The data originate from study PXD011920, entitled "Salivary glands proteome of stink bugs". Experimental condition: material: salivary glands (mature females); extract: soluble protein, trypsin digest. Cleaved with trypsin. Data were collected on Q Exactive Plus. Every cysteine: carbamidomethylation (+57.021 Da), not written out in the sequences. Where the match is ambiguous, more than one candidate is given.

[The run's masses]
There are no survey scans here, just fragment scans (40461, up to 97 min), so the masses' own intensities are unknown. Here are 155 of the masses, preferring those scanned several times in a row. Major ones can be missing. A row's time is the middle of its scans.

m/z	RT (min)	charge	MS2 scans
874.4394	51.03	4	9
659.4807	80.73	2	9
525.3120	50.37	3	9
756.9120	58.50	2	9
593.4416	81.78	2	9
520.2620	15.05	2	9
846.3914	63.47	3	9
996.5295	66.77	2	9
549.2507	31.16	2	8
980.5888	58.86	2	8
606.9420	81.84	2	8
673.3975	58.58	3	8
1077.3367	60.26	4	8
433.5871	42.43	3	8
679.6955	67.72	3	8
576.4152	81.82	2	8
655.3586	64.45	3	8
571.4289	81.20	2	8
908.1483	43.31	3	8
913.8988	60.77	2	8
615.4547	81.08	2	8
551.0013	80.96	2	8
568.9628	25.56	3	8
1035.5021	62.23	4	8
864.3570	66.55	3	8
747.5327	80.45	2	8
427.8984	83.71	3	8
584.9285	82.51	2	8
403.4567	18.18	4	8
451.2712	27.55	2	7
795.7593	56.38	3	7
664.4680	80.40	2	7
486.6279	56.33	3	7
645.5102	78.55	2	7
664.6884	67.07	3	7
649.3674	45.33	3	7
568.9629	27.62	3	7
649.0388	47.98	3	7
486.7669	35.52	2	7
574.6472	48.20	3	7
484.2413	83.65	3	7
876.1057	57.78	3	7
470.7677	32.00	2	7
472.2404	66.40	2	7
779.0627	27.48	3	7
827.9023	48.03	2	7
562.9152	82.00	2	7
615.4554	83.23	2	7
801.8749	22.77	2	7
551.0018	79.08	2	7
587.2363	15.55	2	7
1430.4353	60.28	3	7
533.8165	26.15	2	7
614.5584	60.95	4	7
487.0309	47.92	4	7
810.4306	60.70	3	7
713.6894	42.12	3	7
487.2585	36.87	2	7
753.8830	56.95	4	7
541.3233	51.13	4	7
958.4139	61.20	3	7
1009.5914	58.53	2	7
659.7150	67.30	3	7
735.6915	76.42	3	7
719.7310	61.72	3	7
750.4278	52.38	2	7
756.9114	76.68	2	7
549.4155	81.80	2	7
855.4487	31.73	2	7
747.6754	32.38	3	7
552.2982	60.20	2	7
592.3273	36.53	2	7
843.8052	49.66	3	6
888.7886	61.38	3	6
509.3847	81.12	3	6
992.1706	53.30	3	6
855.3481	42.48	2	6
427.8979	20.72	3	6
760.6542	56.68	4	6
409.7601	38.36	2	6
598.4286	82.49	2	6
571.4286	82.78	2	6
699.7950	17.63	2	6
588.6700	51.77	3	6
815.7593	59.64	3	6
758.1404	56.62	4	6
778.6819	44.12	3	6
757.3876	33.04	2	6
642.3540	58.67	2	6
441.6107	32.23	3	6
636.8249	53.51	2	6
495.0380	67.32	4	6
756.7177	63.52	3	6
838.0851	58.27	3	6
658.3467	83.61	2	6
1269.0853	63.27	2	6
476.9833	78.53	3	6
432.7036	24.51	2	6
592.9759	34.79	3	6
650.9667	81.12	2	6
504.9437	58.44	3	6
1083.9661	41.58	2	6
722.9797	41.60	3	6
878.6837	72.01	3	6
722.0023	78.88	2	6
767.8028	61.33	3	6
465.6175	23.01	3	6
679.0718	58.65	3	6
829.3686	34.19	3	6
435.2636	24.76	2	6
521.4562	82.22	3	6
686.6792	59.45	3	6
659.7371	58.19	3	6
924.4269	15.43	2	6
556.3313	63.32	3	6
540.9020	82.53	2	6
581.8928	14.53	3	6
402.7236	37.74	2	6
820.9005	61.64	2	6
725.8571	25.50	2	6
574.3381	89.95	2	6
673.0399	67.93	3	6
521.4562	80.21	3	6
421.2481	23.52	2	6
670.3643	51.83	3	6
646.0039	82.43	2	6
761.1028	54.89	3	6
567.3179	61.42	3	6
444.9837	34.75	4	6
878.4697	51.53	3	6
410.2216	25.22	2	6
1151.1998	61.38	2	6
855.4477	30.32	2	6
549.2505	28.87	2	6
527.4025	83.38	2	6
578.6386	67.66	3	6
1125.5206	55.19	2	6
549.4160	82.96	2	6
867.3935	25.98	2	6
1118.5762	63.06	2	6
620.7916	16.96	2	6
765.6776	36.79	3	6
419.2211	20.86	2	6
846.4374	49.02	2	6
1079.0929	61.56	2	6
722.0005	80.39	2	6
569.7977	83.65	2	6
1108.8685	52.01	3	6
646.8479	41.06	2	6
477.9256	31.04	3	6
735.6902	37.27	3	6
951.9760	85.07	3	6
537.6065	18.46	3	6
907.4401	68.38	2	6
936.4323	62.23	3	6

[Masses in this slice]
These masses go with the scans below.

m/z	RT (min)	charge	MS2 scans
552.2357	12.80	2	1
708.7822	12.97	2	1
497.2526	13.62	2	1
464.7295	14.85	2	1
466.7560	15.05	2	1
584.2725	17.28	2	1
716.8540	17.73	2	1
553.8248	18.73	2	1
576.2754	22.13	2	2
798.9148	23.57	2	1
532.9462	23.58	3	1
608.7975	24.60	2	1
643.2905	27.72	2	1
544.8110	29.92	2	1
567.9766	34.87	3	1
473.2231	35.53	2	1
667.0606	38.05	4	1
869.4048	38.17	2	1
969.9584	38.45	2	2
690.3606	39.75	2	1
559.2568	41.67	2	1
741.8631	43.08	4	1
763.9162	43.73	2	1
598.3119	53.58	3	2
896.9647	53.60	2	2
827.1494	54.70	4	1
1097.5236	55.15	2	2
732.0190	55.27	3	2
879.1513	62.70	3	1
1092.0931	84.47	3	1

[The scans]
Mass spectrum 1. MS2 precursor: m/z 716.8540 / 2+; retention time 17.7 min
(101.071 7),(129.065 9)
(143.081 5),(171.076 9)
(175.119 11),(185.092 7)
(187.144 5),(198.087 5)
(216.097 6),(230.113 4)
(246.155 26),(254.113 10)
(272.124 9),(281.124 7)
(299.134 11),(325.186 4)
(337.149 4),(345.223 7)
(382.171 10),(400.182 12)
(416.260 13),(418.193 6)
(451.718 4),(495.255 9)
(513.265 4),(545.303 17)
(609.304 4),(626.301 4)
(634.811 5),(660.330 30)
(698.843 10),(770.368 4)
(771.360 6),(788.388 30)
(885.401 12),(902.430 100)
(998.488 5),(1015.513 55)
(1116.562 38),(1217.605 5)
Peptide call: GASTTLNQDEAVAR
ID confidence: 0.99
Fragment matches:
mz,ion
175.119,y1
246.155,y2
345.223,y3
416.260,y4
545.303,y5
660.330,y6
788.388,y7
902.430,y8
451.718,y8++
1015.513,y9
1116.562,y10
1217.605,y11
609.304,y11++
129.065,b2
216.097,b3
418.193,b5
771.360,y7-NH3
885.401,y8-NH3
998.488,y9-NH3
198.087,b3-H2O
299.134,b4-H2O
400.182,b5-H2O
513.265,b6-H2O
101.071,a2

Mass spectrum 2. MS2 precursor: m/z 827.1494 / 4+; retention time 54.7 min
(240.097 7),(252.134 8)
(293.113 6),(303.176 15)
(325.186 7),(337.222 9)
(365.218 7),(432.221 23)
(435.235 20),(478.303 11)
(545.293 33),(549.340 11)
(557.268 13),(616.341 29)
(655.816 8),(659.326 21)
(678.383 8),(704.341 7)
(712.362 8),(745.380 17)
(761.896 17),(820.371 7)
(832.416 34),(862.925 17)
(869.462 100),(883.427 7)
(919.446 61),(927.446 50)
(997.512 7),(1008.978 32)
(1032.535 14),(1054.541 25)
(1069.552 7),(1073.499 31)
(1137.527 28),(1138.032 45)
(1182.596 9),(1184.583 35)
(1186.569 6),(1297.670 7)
Peptide call: ARVDDFPLCVHLVSDEYEQLSSEALEAGR
ID confidence: 0.99
Fragment matches:
mz,ion
303.176,y3
432.221,y4
616.341,y6
745.380,y7
832.416,y8
919.446,y9
1032.535,y10
557.268,b5
704.341,b6
655.816,b11++
712.362,b12++
761.896,b13++
862.925,b15++
927.446,b16++
1008.978,b17++
1073.499,b18++
1137.527,b19++
293.113,EY internal
1138.032,b19++ 13C
Likely co-fragmented peptide: GPPILAEDYLDIQGQPINPWSR, 3+, precursor 827.09. Ions: b3 252.134, b4 365.218, b5 478.303, b6 549.340, y5 659.326, b7 678.383, y7 869.462, y9 1054.541, b10 1069.552, y10 1182.596, b11 1184.583, b12 1297.670

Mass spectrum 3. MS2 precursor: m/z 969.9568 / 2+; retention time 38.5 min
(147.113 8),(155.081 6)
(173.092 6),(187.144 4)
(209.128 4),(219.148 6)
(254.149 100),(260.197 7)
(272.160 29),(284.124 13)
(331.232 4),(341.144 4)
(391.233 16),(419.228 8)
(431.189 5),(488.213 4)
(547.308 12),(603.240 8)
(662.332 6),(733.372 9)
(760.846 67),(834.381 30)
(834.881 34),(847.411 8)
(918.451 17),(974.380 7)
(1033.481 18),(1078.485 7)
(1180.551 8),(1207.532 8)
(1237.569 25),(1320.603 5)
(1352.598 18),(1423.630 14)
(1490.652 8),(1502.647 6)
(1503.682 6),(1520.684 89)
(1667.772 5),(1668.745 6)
Peptide call: ATVFPADGFDANADSEALK
ID confidence: 0.99
Fragment matches:
mz,ion
147.113,y1
260.197,y2
331.232,y3
547.308,y5
662.332,y6
733.372,y7
847.411,y8
918.451,y9
1033.481,y10
1180.551,y11
1237.569,y12
1352.598,y13
1423.630,y14
1520.684,y15
760.846,y15++
834.381,y16++
173.092,b2
272.160,b3
419.228,b4
155.081,b2-H2O
254.149,b3-H2O
391.233,a4
284.124,PAD internal
341.144,PADG internal
431.189,FPAD internal
488.213,PADGF internal
603.240,PADGFD internal
834.881,y16++ 13C

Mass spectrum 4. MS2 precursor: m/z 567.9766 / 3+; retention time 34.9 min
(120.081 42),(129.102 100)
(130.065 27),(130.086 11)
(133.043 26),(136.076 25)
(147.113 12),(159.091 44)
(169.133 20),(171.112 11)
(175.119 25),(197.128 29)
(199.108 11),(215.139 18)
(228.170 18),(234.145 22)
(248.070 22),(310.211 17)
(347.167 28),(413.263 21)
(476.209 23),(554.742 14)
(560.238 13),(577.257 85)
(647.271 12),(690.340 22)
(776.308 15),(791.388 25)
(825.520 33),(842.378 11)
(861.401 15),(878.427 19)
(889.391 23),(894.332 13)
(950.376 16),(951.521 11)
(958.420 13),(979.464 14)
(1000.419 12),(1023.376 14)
Peptide call: VKPVLWTSTLTEGDR
ID confidence: 0.99
Fragment matches:
mz,ion
175.119,y1
347.167,y3
476.209,y4
577.257,y5
690.340,y6
791.388,y7
878.427,y8
979.464,y9
228.170,b2
861.401,y8-NH3
310.211,PVL internal
159.091,immonium W

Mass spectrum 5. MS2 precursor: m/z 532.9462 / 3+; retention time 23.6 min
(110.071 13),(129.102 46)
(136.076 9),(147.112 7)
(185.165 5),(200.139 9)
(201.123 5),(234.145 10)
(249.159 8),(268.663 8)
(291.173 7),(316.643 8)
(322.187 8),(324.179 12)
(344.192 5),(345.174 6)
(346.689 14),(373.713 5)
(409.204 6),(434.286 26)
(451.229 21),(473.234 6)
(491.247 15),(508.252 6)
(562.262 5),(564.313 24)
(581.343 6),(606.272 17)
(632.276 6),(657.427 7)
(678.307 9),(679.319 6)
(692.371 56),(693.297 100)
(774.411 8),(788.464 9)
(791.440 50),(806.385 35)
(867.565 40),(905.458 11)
Peptide call: AIHEIQVISDEQSK
ID confidence: 0.99
Fragment matches:
mz,ion
147.112,y1
234.145,y2
491.247,y4
606.272,y5
806.385,y7
905.458,y8
322.187,b3
451.229,b4
564.313,b5
692.371,b6
346.689,b6++
791.440,b7
129.102,y1-H2O
344.192,y3-H2O
345.174,y3-NH3
473.234,y4-H2O
508.252,y9-H2O++
774.411,b7-NH3
201.123,IS internal
110.071,immonium H

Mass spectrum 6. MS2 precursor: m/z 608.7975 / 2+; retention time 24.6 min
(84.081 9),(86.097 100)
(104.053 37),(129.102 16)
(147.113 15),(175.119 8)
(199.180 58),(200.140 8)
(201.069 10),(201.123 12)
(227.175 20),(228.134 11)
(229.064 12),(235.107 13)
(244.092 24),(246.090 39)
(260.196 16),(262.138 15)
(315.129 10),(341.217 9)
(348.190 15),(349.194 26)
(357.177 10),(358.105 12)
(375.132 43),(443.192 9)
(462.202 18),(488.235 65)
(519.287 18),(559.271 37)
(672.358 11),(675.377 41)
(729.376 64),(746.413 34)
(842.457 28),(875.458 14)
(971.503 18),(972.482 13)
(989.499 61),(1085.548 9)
Peptide call: MNELGIAPEDK
ID confidence: 0.99
Fragment matches:
mz,ion
147.113,y1
262.138,y2
488.235,y4
559.271,y5
672.358,y6
729.376,y7
842.457,y8
971.503,y9
1085.548,y10
246.090,b2
375.132,b3
129.102,y1-H2O
229.064,b2-NH3
358.105,b3-NH3
244.092,NE internal
357.177,NEL internal
84.081,immonium K-NH3
86.097,immonium L/I
104.053,immonium M

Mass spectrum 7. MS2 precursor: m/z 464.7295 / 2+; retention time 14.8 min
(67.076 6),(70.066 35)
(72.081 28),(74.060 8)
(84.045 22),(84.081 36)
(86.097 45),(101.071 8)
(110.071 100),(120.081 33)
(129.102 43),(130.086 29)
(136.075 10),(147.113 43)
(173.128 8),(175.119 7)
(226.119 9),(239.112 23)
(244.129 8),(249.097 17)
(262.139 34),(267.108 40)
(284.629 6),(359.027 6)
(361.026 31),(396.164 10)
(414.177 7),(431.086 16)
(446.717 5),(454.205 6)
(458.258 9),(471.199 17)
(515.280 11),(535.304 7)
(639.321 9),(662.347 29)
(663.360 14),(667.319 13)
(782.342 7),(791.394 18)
Peptide call: HEFGPVDK
ID confidence: 0.99
Fragment matches:
mz,ion
147.113,y1
262.139,y2
458.258,y4
515.280,y5
662.347,y6
791.394,y7
267.108,b2
414.177,b3
471.199,b4
284.629,b5++
667.319,b6
782.342,b7
129.102,y1-H2O
130.086,y1-NH3
244.129,y2-H2O
249.097,b2-H2O
396.164,b3-H2O
239.112,a2
639.321,a6
70.066,immonium P
72.081,immonium V
84.045,immonium E-H2O
84.081,immonium K-NH3
110.071,immonium H
120.081,immonium F

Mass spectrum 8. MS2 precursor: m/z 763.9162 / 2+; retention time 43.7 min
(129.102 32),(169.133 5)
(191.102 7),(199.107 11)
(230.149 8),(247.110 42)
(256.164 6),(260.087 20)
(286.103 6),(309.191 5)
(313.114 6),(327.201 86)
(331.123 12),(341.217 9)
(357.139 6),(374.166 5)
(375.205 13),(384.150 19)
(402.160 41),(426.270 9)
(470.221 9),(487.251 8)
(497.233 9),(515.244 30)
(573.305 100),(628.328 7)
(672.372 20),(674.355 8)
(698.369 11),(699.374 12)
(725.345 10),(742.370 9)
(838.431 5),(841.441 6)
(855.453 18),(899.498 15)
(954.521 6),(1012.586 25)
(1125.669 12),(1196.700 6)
Peptide call: SGDAAIINLVPTKPM
ID confidence: 0.99
Fragment matches:
mz,ion
247.110,y2
375.205,y3
573.305,y5
672.372,y6
899.498,y8
1012.586,y9
1125.669,y10
1196.700,y11
260.087,b3
331.123,b4
402.160,b5
515.244,b6
628.328,b7
742.370,b8
855.453,b9
954.521,b10
313.114,b4-H2O
384.150,b5-H2O
497.233,b6-H2O
725.345,b8-NH3
838.431,b9-NH3
374.166,a5
487.251,a6
199.107,PT internal
230.149,TK internal
256.164,AAI internal
327.201,NLV internal
341.217,IIN internal
426.270,VPTK internal

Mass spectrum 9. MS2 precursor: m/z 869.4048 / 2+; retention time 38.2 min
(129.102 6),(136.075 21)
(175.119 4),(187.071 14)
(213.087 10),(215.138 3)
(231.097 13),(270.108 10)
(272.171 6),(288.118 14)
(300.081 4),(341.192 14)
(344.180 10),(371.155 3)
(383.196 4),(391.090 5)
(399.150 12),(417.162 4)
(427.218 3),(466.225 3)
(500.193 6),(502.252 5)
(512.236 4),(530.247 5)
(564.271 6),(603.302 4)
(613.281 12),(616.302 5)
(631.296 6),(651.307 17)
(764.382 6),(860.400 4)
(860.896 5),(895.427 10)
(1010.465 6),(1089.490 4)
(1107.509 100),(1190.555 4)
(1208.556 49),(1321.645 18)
Peptide call: GETELTPDMISSGSWK
ID confidence: 0.99
Fragment matches:
mz,ion
564.271,y5
651.307,y6
764.382,y7
895.427,y8
1010.465,y9
1107.509,y10
1208.556,y11
1321.645,y12
187.071,b2
288.118,b3
417.162,b4
530.247,b5
631.296,b6
129.102,y1-H2O
1089.490,y10-H2O
1190.555,y11-H2O
270.108,b3-H2O
399.150,b4-H2O
512.236,b5-H2O
613.281,b6-H2O
502.252,a5
860.400,prec-H2O++
860.896,prec-NH3++
213.087,PD internal
215.138,LT internal
231.097,ET internal
344.180,TEL internal
427.218,LTPD internal

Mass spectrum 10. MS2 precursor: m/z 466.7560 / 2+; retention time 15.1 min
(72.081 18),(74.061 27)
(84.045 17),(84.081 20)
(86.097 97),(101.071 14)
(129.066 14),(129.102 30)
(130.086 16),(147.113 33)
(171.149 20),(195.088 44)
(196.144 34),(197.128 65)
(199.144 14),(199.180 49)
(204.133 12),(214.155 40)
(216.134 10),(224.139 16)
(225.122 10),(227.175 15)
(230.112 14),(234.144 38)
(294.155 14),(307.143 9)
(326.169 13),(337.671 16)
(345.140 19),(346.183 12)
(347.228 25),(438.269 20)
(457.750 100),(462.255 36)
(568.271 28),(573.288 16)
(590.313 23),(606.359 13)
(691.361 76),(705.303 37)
Peptide call: QITQDLSK
ID confidence: 0.99
Fragment matches:
mz,ion
147.113,y1
234.144,y2
347.228,y3
462.255,y4
590.313,y5
691.361,y6
346.183,y6++
129.102,y1-H2O
130.086,y1-NH3
216.134,y2-H2O
573.288,y5-NH3
337.671,y6-NH3++
224.139,b2-H2O
225.122,b2-NH3
326.169,b3-NH3
568.271,b5-H2O
101.071,a1
214.155,a2
457.750,prec-H2O++
230.112,TQ internal
345.140,TQD internal
74.061,immonium T
84.045,immonium Q-NH3
84.081,immonium K-NH3
86.097,immonium L/I

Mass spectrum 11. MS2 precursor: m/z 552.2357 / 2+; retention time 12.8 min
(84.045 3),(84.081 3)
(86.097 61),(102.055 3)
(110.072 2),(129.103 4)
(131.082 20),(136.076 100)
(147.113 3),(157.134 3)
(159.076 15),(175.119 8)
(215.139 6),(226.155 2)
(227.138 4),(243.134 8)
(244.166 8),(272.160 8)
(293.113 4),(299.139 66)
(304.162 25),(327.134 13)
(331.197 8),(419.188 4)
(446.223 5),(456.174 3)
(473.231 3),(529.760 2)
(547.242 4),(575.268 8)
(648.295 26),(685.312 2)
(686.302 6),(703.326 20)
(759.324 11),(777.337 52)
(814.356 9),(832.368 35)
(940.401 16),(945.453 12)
Peptide call: YYETQDER
ID confidence: 0.99
Fragment matches:
mz,ion
175.119,y1
304.162,y2
419.188,y3
547.242,y4
648.295,y5
777.337,y6
940.401,y7
327.134,b2
456.174,b3
759.324,y6-H2O
299.139,a2
293.113,YE internal
84.045,immonium E-H2O
102.055,immonium E
136.076,immonium Y

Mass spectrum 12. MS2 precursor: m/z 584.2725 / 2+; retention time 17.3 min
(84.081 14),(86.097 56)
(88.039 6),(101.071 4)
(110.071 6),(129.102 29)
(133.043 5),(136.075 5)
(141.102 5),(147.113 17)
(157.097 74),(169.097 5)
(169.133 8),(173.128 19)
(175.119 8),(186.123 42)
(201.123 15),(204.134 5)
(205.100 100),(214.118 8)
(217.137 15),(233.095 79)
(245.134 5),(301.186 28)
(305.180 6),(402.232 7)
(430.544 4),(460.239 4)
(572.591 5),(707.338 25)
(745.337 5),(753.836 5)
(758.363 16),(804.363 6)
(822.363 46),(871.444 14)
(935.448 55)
Peptide call: TMIDGTM[Oxidation]TPGK
ID confidence: 0.99
Fragment matches:
mz,ion
147.113,y1
204.134,y2
301.186,y3
402.232,y4
707.338,y7
822.363,y8
935.448,y9
233.095,b2
129.102,y1-H2O
186.123,y2-H2O
758.363,y8-CH4SO
871.444,y9-CH4SO
205.100,a2
84.081,immonium K-NH3
86.097,immonium L/I
88.039,immonium D

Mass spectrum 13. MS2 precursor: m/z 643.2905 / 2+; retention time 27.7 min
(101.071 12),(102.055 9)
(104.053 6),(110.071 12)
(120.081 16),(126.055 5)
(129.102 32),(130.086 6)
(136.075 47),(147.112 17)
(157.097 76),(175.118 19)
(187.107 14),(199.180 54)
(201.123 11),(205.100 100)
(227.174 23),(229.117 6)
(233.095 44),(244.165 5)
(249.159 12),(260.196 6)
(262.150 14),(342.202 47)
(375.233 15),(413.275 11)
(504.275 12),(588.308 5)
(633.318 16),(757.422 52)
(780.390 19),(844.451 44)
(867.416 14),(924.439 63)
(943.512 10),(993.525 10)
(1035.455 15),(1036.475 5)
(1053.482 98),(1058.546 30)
Peptide call: TMEGSFEEISR
ID confidence: 0.99
Fragment matches:
mz,ion
175.118,y1
262.150,y2
375.233,y3
504.275,y4
633.318,y5
780.390,y6
867.416,y7
924.439,y8
1053.482,y9
233.095,b2
205.100,a2
201.123,IS internal
102.055,immonium E
104.053,immonium M
120.081,immonium F

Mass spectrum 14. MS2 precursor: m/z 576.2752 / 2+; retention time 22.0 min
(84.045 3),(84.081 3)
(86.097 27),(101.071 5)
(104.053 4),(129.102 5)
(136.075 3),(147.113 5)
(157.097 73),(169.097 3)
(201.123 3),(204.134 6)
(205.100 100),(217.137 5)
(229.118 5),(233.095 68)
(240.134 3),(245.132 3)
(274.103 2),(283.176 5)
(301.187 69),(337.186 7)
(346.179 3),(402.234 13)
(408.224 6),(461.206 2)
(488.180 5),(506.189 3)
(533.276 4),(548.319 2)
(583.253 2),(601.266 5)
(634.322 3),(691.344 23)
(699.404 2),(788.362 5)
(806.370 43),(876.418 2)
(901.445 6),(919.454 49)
Relative to scan 12, this peptide measures about 15.99 Da lighter. Recurring here: that scan's b2, y1, y2, y3 and y4. Moved by the same mass: that scan's y7 to 691.344, y8 to 806.370, y9 to 919.454.
Peptide call: TMIDGTMTPGK
ID confidence: 0.99
Fragment matches:
mz,ion
147.113,y1
204.134,y2
301.187,y3
402.234,y4
533.276,y5
634.322,y6
691.344,y7
806.370,y8
919.454,y9
233.095,b2
346.179,b3
461.206,b4
129.102,y1-H2O
283.176,y3-H2O
788.362,y8-H2O
901.445,y9-H2O
601.266,b6-H2O
205.100,a2
201.123,ID-CO internal
217.137,MI-CO internal
229.118,ID internal
245.132,MI internal
274.103,DGT internal
84.081,immonium K-NH3
86.097,immonium L/I
104.053,immonium M

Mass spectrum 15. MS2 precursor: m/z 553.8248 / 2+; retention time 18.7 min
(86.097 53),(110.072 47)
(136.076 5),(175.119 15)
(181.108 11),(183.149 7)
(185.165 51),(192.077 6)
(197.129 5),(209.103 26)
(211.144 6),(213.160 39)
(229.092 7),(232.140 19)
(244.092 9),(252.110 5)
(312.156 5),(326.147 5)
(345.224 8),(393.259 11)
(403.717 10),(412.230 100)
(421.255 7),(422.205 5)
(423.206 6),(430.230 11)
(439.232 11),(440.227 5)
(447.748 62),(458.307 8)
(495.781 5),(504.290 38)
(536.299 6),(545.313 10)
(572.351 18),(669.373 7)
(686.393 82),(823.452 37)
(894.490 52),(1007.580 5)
Peptide call: VLAHNNLIGR
ID confidence: 0.99
Fragment matches:
mz,ion
175.119,y1
232.140,y2
345.224,y3
458.307,y4
572.351,y5
686.393,y6
823.452,y7
412.230,y7++
894.490,y8
447.748,y8++
1007.580,y9
504.290,y9++
213.160,b2
421.255,b4
669.373,y6-NH3
403.717,y7-NH3++
439.232,y8-NH3++
495.781,y9-NH3++
185.165,a2
393.259,a4
545.313,prec-NH3++
181.108,AH-CO internal
209.103,AH internal
229.092,NN internal
252.110,HN internal
86.097,immonium L/I
110.072,immonium H

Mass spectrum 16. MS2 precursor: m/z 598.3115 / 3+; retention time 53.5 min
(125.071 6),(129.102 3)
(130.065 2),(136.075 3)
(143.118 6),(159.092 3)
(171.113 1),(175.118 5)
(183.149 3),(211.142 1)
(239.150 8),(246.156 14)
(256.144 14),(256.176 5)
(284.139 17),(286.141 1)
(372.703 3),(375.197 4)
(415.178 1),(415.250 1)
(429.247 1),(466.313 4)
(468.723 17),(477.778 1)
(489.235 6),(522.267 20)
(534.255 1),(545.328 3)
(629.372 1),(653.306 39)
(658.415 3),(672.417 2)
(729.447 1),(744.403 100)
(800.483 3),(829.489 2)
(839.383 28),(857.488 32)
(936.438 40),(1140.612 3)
Peptide call: VRPLYDIPWMFEAR
ID confidence: 0.99
Fragment matches:
mz,ion
175.118,y1
246.156,y2
375.197,y3
522.267,y4
653.306,y5
839.383,y6
936.438,y7
468.723,y7++
256.176,b2
466.313,b4
629.372,b5
744.403,b6
372.703,b6++
857.488,b7
429.247,b7++
477.778,b8++
1140.612,b9
239.150,b2-NH3
829.489,a7
183.149,PL-CO internal
211.142,PL internal
256.144,PW-CO internal
284.139,PW internal
415.178,PWM internal
489.235,PLYD internal
136.075,immonium Y
159.092,immonium W

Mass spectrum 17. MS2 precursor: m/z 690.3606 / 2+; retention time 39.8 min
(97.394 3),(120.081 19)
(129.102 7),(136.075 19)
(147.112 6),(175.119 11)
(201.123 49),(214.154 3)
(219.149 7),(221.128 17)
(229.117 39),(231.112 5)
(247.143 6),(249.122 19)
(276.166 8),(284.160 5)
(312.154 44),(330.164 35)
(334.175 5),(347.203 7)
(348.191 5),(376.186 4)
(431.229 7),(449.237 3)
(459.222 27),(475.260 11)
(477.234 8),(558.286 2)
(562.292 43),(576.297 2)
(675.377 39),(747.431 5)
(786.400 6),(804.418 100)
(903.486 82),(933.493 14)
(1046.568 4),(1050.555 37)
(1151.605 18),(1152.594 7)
Peptide call: DLTFVEISQATR
ID confidence: 0.99
Fragment matches:
mz,ion
175.119,y1
276.166,y2
347.203,y3
475.260,y4
562.292,y5
675.377,y6
804.418,y7
903.486,y8
1050.555,y9
1151.605,y10
229.117,b2
330.164,b3
477.234,b4
576.297,b5
312.154,b3-H2O
459.222,b4-H2O
558.286,b5-H2O
201.123,a2
449.237,a4
219.149,FV-CO internal
221.128,TF-CO internal
231.112,TF-H2O internal
247.143,FV internal
249.122,TF internal
348.191,TFV internal
376.186,FVE internal
120.081,immonium F

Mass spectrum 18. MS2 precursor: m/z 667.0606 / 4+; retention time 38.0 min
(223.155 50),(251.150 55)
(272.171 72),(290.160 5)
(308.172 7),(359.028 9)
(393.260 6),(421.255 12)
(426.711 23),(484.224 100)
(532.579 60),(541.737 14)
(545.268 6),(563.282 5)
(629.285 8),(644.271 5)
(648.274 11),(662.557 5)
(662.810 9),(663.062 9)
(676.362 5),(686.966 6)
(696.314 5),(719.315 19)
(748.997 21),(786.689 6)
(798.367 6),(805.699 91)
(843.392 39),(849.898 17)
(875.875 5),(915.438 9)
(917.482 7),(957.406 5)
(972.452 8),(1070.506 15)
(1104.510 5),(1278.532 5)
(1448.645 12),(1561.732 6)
Peptide call: HLGIWQYGDIRDD[Methyl]DDREFGMGR
ID confidence: 0.30
Other candidates: HLGIWQYGDIRD[Methyl]DDDREFGMGR (0.30); HLGIWQYGDIR[Methyl]DDDDREFGMGR (0.25)
The fragments leave the site open.
Fragment matches (first sequence):
mz,ion
696.314,y6
426.711,y7++
484.224,y8++
541.737,y9++
798.367,y13++
532.579,y13+++
686.966,y17+++
748.997,y18+++
786.689,y19+++
805.699,y20+++
843.392,y21+++
251.150,b2
308.172,b3
421.255,b4
1070.506,b9
849.898,b14++
875.875,y15-NH3++
957.406,y16-NH3++
290.160,b3-H2O
223.155,a2
393.260,a4
662.557,prec-H2O++++
662.810,prec-NH3++++
663.062,prec-NH3++++ 13C

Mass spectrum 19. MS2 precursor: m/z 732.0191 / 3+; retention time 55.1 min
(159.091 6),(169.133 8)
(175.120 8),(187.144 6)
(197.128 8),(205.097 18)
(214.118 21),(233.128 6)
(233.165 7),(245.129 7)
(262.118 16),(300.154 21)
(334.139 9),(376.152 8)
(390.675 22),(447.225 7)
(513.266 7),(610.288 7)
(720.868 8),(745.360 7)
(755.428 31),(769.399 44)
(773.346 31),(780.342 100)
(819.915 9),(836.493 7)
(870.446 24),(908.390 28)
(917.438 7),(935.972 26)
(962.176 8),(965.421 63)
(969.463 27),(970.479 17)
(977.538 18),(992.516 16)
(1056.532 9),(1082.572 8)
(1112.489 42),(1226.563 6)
Peptide call: FGELYYPVIFGGAPYDEEK
ID confidence: 0.99
Fragment matches:
mz,ion
780.342,y6
390.675,y6++
908.390,y8
965.421,y9
1112.489,y10
205.097,b2
334.139,b3
447.225,b4
610.288,b5
773.346,b6
969.463,b8
1082.572,b9
745.360,a6
169.133,PV-CO internal
197.128,PV internal
262.118,FGG internal
300.154,GEL internal
376.152,PYD internal

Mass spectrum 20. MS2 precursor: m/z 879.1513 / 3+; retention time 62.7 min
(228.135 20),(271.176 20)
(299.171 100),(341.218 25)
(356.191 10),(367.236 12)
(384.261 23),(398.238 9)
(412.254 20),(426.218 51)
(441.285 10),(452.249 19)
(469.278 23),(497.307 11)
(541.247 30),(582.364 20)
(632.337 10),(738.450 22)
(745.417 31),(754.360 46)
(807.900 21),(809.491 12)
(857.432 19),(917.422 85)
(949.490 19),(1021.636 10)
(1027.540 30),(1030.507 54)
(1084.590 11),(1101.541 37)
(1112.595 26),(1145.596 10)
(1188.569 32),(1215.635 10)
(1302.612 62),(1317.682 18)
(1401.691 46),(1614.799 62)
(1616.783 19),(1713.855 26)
Peptide call: no peptide assigned

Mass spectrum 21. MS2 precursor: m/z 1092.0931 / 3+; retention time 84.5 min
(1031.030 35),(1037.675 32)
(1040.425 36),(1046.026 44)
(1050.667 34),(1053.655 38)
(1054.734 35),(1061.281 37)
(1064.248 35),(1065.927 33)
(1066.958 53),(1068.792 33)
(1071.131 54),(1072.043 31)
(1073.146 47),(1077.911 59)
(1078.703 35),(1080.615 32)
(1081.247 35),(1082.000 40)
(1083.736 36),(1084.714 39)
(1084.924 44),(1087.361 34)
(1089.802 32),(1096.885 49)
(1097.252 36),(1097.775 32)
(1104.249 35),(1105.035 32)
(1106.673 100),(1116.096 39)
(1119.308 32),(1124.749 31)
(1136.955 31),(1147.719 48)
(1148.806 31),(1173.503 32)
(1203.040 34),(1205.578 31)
Peptide call: unidentified

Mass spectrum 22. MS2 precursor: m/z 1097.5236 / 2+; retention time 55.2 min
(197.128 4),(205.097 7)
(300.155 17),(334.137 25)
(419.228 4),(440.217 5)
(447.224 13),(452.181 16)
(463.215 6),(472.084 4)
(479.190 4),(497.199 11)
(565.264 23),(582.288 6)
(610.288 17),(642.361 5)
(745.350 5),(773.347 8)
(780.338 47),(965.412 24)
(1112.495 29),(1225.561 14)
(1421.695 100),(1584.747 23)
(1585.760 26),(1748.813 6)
The same neutral mass as scan 19, in a different charge state and at about the same time. Shared peaks include scan 19's b2, b3, b4, b5, b6, y6, y9 and y10.
Peptide call: FGELYYPVIFGGAPYDEEK
ID confidence: 0.99
Fragment matches:
mz,ion
780.338,y6
965.412,y9
1112.495,y10
1225.561,y11
1421.695,y13
1584.747,y14
205.097,b2
334.137,b3
447.224,b4
610.288,b5
773.347,b6
419.228,a4
582.288,a5
745.350,a6
197.128,PV internal
300.155,GEL internal
440.217,LYY internal
463.215,GELY internal
1585.760,y14 13C

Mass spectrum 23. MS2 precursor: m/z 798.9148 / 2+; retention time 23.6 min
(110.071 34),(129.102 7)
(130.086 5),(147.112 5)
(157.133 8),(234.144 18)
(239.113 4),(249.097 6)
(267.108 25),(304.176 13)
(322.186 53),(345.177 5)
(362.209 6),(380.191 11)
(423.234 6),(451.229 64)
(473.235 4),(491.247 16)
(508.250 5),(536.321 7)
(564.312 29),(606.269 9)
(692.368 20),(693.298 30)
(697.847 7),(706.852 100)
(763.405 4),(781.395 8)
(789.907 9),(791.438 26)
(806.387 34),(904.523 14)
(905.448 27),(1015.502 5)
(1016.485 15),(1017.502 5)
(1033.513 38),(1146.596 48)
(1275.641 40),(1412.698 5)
Same neutral mass as scan 5, in a different charge state and at about the same time. Shared peaks include scan 5's b6, b7, y1, y2, y4, y5, y7 and y8.
Peptide call: AIHEIQVISDEQSK
ID confidence: 0.99
Fragment matches:
mz,ion
147.112,y1
234.144,y2
491.247,y4
606.269,y5
693.298,y6
806.387,y7
905.448,y8
1033.513,y9
1146.596,y10
1275.641,y11
1412.698,y12
706.852,y12++
322.186,b3
451.229,b4
564.312,b5
692.368,b6
791.438,b7
904.523,b8
129.102,y1-H2O
130.086,y1-NH3
345.177,y3-NH3
473.235,y4-H2O
1015.502,y9-H2O
1016.485,y9-NH3
508.250,y9-H2O++
697.847,y12-H2O++
304.176,b3-H2O
157.133,a2
423.234,a4
536.321,a5
789.907,prec-H2O++
239.113,HE-CO internal
249.097,HE-H2O internal
267.108,HE internal
380.191,IHE internal
110.071,immonium H

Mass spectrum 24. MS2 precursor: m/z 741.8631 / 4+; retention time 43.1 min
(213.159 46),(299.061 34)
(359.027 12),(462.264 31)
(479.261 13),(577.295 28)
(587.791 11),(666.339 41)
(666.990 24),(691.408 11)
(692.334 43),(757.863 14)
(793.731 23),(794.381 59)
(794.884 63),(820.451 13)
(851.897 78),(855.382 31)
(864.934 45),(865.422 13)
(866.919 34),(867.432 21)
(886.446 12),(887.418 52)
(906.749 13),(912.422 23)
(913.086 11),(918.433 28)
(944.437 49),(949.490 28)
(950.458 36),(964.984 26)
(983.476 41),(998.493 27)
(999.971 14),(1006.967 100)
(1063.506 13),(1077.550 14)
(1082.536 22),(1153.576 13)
Peptide call: VLIDHIEEQNADGFTEAVKDYDSISR
ID confidence: 0.99
Fragment matches:
mz,ion
462.264,y4
577.295,y5
855.382,y7
983.476,y8
1082.536,y9
1153.576,y10
692.334,y12++
794.381,y14++
851.897,y15++
887.418,y16++
944.437,y17++
213.159,b2
691.408,b6
820.451,b7
949.490,b8
1077.550,b9
587.791,b10-NH3++
479.261,LIDH internal
794.884,y14++ 13C

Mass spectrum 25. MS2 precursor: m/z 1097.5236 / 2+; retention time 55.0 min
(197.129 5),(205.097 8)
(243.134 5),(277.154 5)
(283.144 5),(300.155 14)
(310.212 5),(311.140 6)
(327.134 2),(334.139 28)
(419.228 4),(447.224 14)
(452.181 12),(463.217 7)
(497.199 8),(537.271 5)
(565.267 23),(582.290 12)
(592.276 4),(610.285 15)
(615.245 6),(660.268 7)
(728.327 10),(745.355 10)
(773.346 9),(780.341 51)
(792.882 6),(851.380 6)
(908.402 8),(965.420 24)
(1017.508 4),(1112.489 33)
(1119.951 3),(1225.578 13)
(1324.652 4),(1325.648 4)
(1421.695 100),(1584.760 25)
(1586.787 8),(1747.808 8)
The same precursor as scan 22 and at about the same time. Recurring here: that scan's b5, b6, y6, y9, y10, y11, y13 and y14.
Peptide call: FGELYYPVIFGGAPYDEEK
ID confidence: 0.99
Fragment matches:
mz,ion
780.341,y6
851.380,y7
908.402,y8
965.420,y9
1112.489,y10
1225.578,y11
1324.652,y12
1421.695,y13
1584.760,y14
792.882,y14++
1747.808,y15
205.097,b2
334.139,b3
447.224,b4
610.285,b5
773.346,b6
592.276,b5-H2O
1325.648,b12-H2O
419.228,a4
582.290,a5
745.355,a6
197.129,PV internal
243.134,EL internal
277.154,LY internal
300.155,GEL internal
310.212,PVI internal
327.134,YY internal
463.217,GELY internal
537.271,LYYP internal

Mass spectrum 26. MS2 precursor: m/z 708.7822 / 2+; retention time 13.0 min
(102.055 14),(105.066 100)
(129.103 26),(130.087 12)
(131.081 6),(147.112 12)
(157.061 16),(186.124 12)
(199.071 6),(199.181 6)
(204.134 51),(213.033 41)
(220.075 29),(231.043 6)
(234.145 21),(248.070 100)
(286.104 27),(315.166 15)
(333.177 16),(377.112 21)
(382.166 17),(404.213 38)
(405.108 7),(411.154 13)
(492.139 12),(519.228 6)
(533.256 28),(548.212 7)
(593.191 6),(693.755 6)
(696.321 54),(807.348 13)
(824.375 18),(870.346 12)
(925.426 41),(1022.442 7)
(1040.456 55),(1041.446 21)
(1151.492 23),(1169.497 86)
Peptide call: SCEDTQYEAEGK
ID confidence: 0.99
Fragment matches:
mz,ion
147.112,y1
204.134,y2
333.177,y3
404.213,y4
533.256,y5
696.321,y6
824.375,y7
925.426,y8
1040.456,y9
1169.497,y10
248.070,b2
377.112,b3
492.139,b4
593.191,b5
129.103,y1-H2O
130.087,y1-NH3
186.124,y2-H2O
315.166,y3-H2O
807.348,y7-NH3
1022.442,y9-H2O
1151.492,y10-H2O
220.075,a2
405.108,CED internal
102.055,immonium E

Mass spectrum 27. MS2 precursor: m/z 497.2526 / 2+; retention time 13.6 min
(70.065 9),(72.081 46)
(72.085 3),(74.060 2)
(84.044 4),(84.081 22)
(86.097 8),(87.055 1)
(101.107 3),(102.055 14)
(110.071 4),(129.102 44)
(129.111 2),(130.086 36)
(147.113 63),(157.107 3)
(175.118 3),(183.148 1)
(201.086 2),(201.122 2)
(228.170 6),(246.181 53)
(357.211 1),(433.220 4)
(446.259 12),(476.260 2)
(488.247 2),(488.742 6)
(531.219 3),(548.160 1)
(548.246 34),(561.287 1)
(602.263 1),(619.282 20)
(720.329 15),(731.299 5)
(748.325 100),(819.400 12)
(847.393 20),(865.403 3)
Peptide call: RFEDAEVK
ID confidence: 0.99
Fragment matches:
mz,ion
147.113,y1
246.181,y2
446.259,y4
561.287,y5
433.220,b3
548.246,b4
619.282,b5
748.325,b6
847.393,b7
129.102,y1-H2O
130.086,y1-NH3
228.170,y2-H2O
357.211,y3-H2O
531.219,b4-NH3
731.299,b6-NH3
129.111,a1
720.329,a6
819.400,a7
488.247,prec-H2O++
488.742,prec-NH3++
201.086,AE internal
72.081,immonium V
84.044,immonium E-H2O
84.081,immonium K-NH3
101.107,immonium K
102.055,immonium E

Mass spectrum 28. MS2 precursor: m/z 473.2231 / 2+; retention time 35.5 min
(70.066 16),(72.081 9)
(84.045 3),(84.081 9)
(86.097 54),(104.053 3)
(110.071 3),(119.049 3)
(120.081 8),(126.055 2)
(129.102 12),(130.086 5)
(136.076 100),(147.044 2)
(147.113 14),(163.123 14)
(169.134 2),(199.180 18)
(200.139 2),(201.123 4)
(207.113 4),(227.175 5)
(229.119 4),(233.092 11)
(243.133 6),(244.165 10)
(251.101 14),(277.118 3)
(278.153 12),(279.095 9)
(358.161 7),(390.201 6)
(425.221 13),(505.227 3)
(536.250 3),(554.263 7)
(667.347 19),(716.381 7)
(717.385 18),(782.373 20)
Peptide call: YDLEFMK
ID confidence: 0.99
Fragment matches:
mz,ion
147.113,y1
278.153,y2
425.221,y3
554.263,y4
667.347,y5
782.373,y6
279.095,b2
129.102,y1-H2O
130.086,y1-NH3
536.250,y4-H2O
251.101,a2
201.123,DL-CO internal
229.119,DL internal
243.133,LE internal
277.118,EF internal
358.161,DLE internal
390.201,LEF internal
505.227,DLEF internal
84.045,immonium E-H2O
84.081,immonium K-NH3
86.097,immonium L/I
104.053,immonium M
120.081,immonium F
136.076,immonium Y

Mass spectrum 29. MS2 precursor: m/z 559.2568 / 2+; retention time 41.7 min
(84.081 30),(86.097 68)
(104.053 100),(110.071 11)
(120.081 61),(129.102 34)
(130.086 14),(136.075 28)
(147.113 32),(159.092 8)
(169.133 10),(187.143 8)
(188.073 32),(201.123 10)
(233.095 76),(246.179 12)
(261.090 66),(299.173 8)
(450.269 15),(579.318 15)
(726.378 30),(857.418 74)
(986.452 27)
Peptide call: MEMFEGFVK
ID confidence: 0.99
Fragment matches:
mz,ion
147.113,y1
246.179,y2
450.269,y4
579.318,y5
726.378,y6
857.418,y7
986.452,y8
261.090,b2
129.102,y1-H2O
130.086,y1-NH3
233.095,a2
84.081,immonium K-NH3
104.053,immonium M
120.081,immonium F

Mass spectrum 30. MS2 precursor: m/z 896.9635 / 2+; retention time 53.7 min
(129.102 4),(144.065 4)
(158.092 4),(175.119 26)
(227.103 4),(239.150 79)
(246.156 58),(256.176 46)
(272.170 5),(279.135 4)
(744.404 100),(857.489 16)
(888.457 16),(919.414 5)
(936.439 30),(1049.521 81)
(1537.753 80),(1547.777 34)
The same neutral mass as scan 16, in a different charge state and at about the same time. The peaks in common include scan 16's b2, b6, b7, y1, y2 and y7.
Peptide call: VRPLYDIPWMFEAR
ID confidence: 0.90
Fragment matches:
mz,ion
175.119,y1
246.156,y2
936.439,y7
1049.521,y8
1537.753,y12
256.176,b2
744.404,b6
857.489,b7
1547.777,b12
158.092,y1-NH3
919.414,y7-NH3
239.150,b2-NH3
888.457,prec-NH3++

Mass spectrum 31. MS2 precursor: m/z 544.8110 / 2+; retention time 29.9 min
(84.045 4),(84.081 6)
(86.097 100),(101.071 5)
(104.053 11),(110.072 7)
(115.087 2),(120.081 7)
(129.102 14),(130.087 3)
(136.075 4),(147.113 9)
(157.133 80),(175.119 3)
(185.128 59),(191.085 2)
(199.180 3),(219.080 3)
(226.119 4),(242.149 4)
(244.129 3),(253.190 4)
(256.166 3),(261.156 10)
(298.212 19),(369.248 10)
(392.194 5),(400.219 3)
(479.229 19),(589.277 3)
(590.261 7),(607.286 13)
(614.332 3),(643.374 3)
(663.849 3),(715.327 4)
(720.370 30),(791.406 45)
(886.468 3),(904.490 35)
Peptide call: AIIALQSMNK
ID confidence: 0.99
Fragment matches:
mz,ion
147.113,y1
261.156,y2
392.194,y3
479.229,y4
607.286,y5
720.370,y6
791.406,y7
904.490,y8
185.128,b2
298.212,b3
369.248,b4
129.102,y1-H2O
130.087,y1-NH3
244.129,y2-NH3
589.277,y5-H2O
590.261,y5-NH3
157.133,a2
191.085,SM-CO internal
219.080,SM internal
242.149,LQ internal
400.219,ALQS internal
84.045,immonium Q-NH3
84.081,immonium K-NH3
86.097,immonium L/I
101.071,immonium Q
104.053,immonium M

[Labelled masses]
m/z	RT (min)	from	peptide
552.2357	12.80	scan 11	YYETQDER
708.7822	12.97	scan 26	SCEDTQYEAEGK
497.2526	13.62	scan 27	RFEDAEVK
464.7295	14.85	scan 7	HEFGPVDK
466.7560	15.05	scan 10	QITQDLSK
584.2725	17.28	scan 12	TMIDGTM[Oxidation]TPGK
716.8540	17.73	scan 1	GASTTLNQDEAVAR
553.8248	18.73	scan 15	VLAHNNLIGR
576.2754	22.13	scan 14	TMIDGTMTPGK
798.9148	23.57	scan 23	AIHEIQVISDEQSK
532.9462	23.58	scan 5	AIHEIQVISDEQSK
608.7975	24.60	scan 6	MNELGIAPEDK
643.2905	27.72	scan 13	TMEGSFEEISR
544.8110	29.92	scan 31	AIIALQSMNK
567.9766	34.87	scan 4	VKPVLWTSTLTEGDR
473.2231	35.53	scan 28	YDLEFMK
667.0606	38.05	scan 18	HLGIWQYGDIRDD[Methyl]DDREFGMGR (site uncertain)
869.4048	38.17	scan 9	GETELTPDMISSGSWK
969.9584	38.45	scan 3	ATVFPADGFDANADSEALK
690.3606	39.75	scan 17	DLTFVEISQATR
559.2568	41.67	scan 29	MEMFEGFVK
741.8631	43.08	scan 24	VLIDHIEEQNADGFTEAVKDYDSISR
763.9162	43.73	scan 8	SGDAAIINLVPTKPM
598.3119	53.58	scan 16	VRPLYDIPWMFEAR
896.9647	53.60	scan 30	VRPLYDIPWMFEAR
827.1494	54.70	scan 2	ARVDDFPLCVHLVSDEYEQLSSEALEAGR
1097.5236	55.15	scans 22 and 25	FGELYYPVIFGGAPYDEEK
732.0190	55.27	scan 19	FGELYYPVIFGGAPYDEEK
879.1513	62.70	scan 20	unlabelled
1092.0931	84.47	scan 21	unlabelled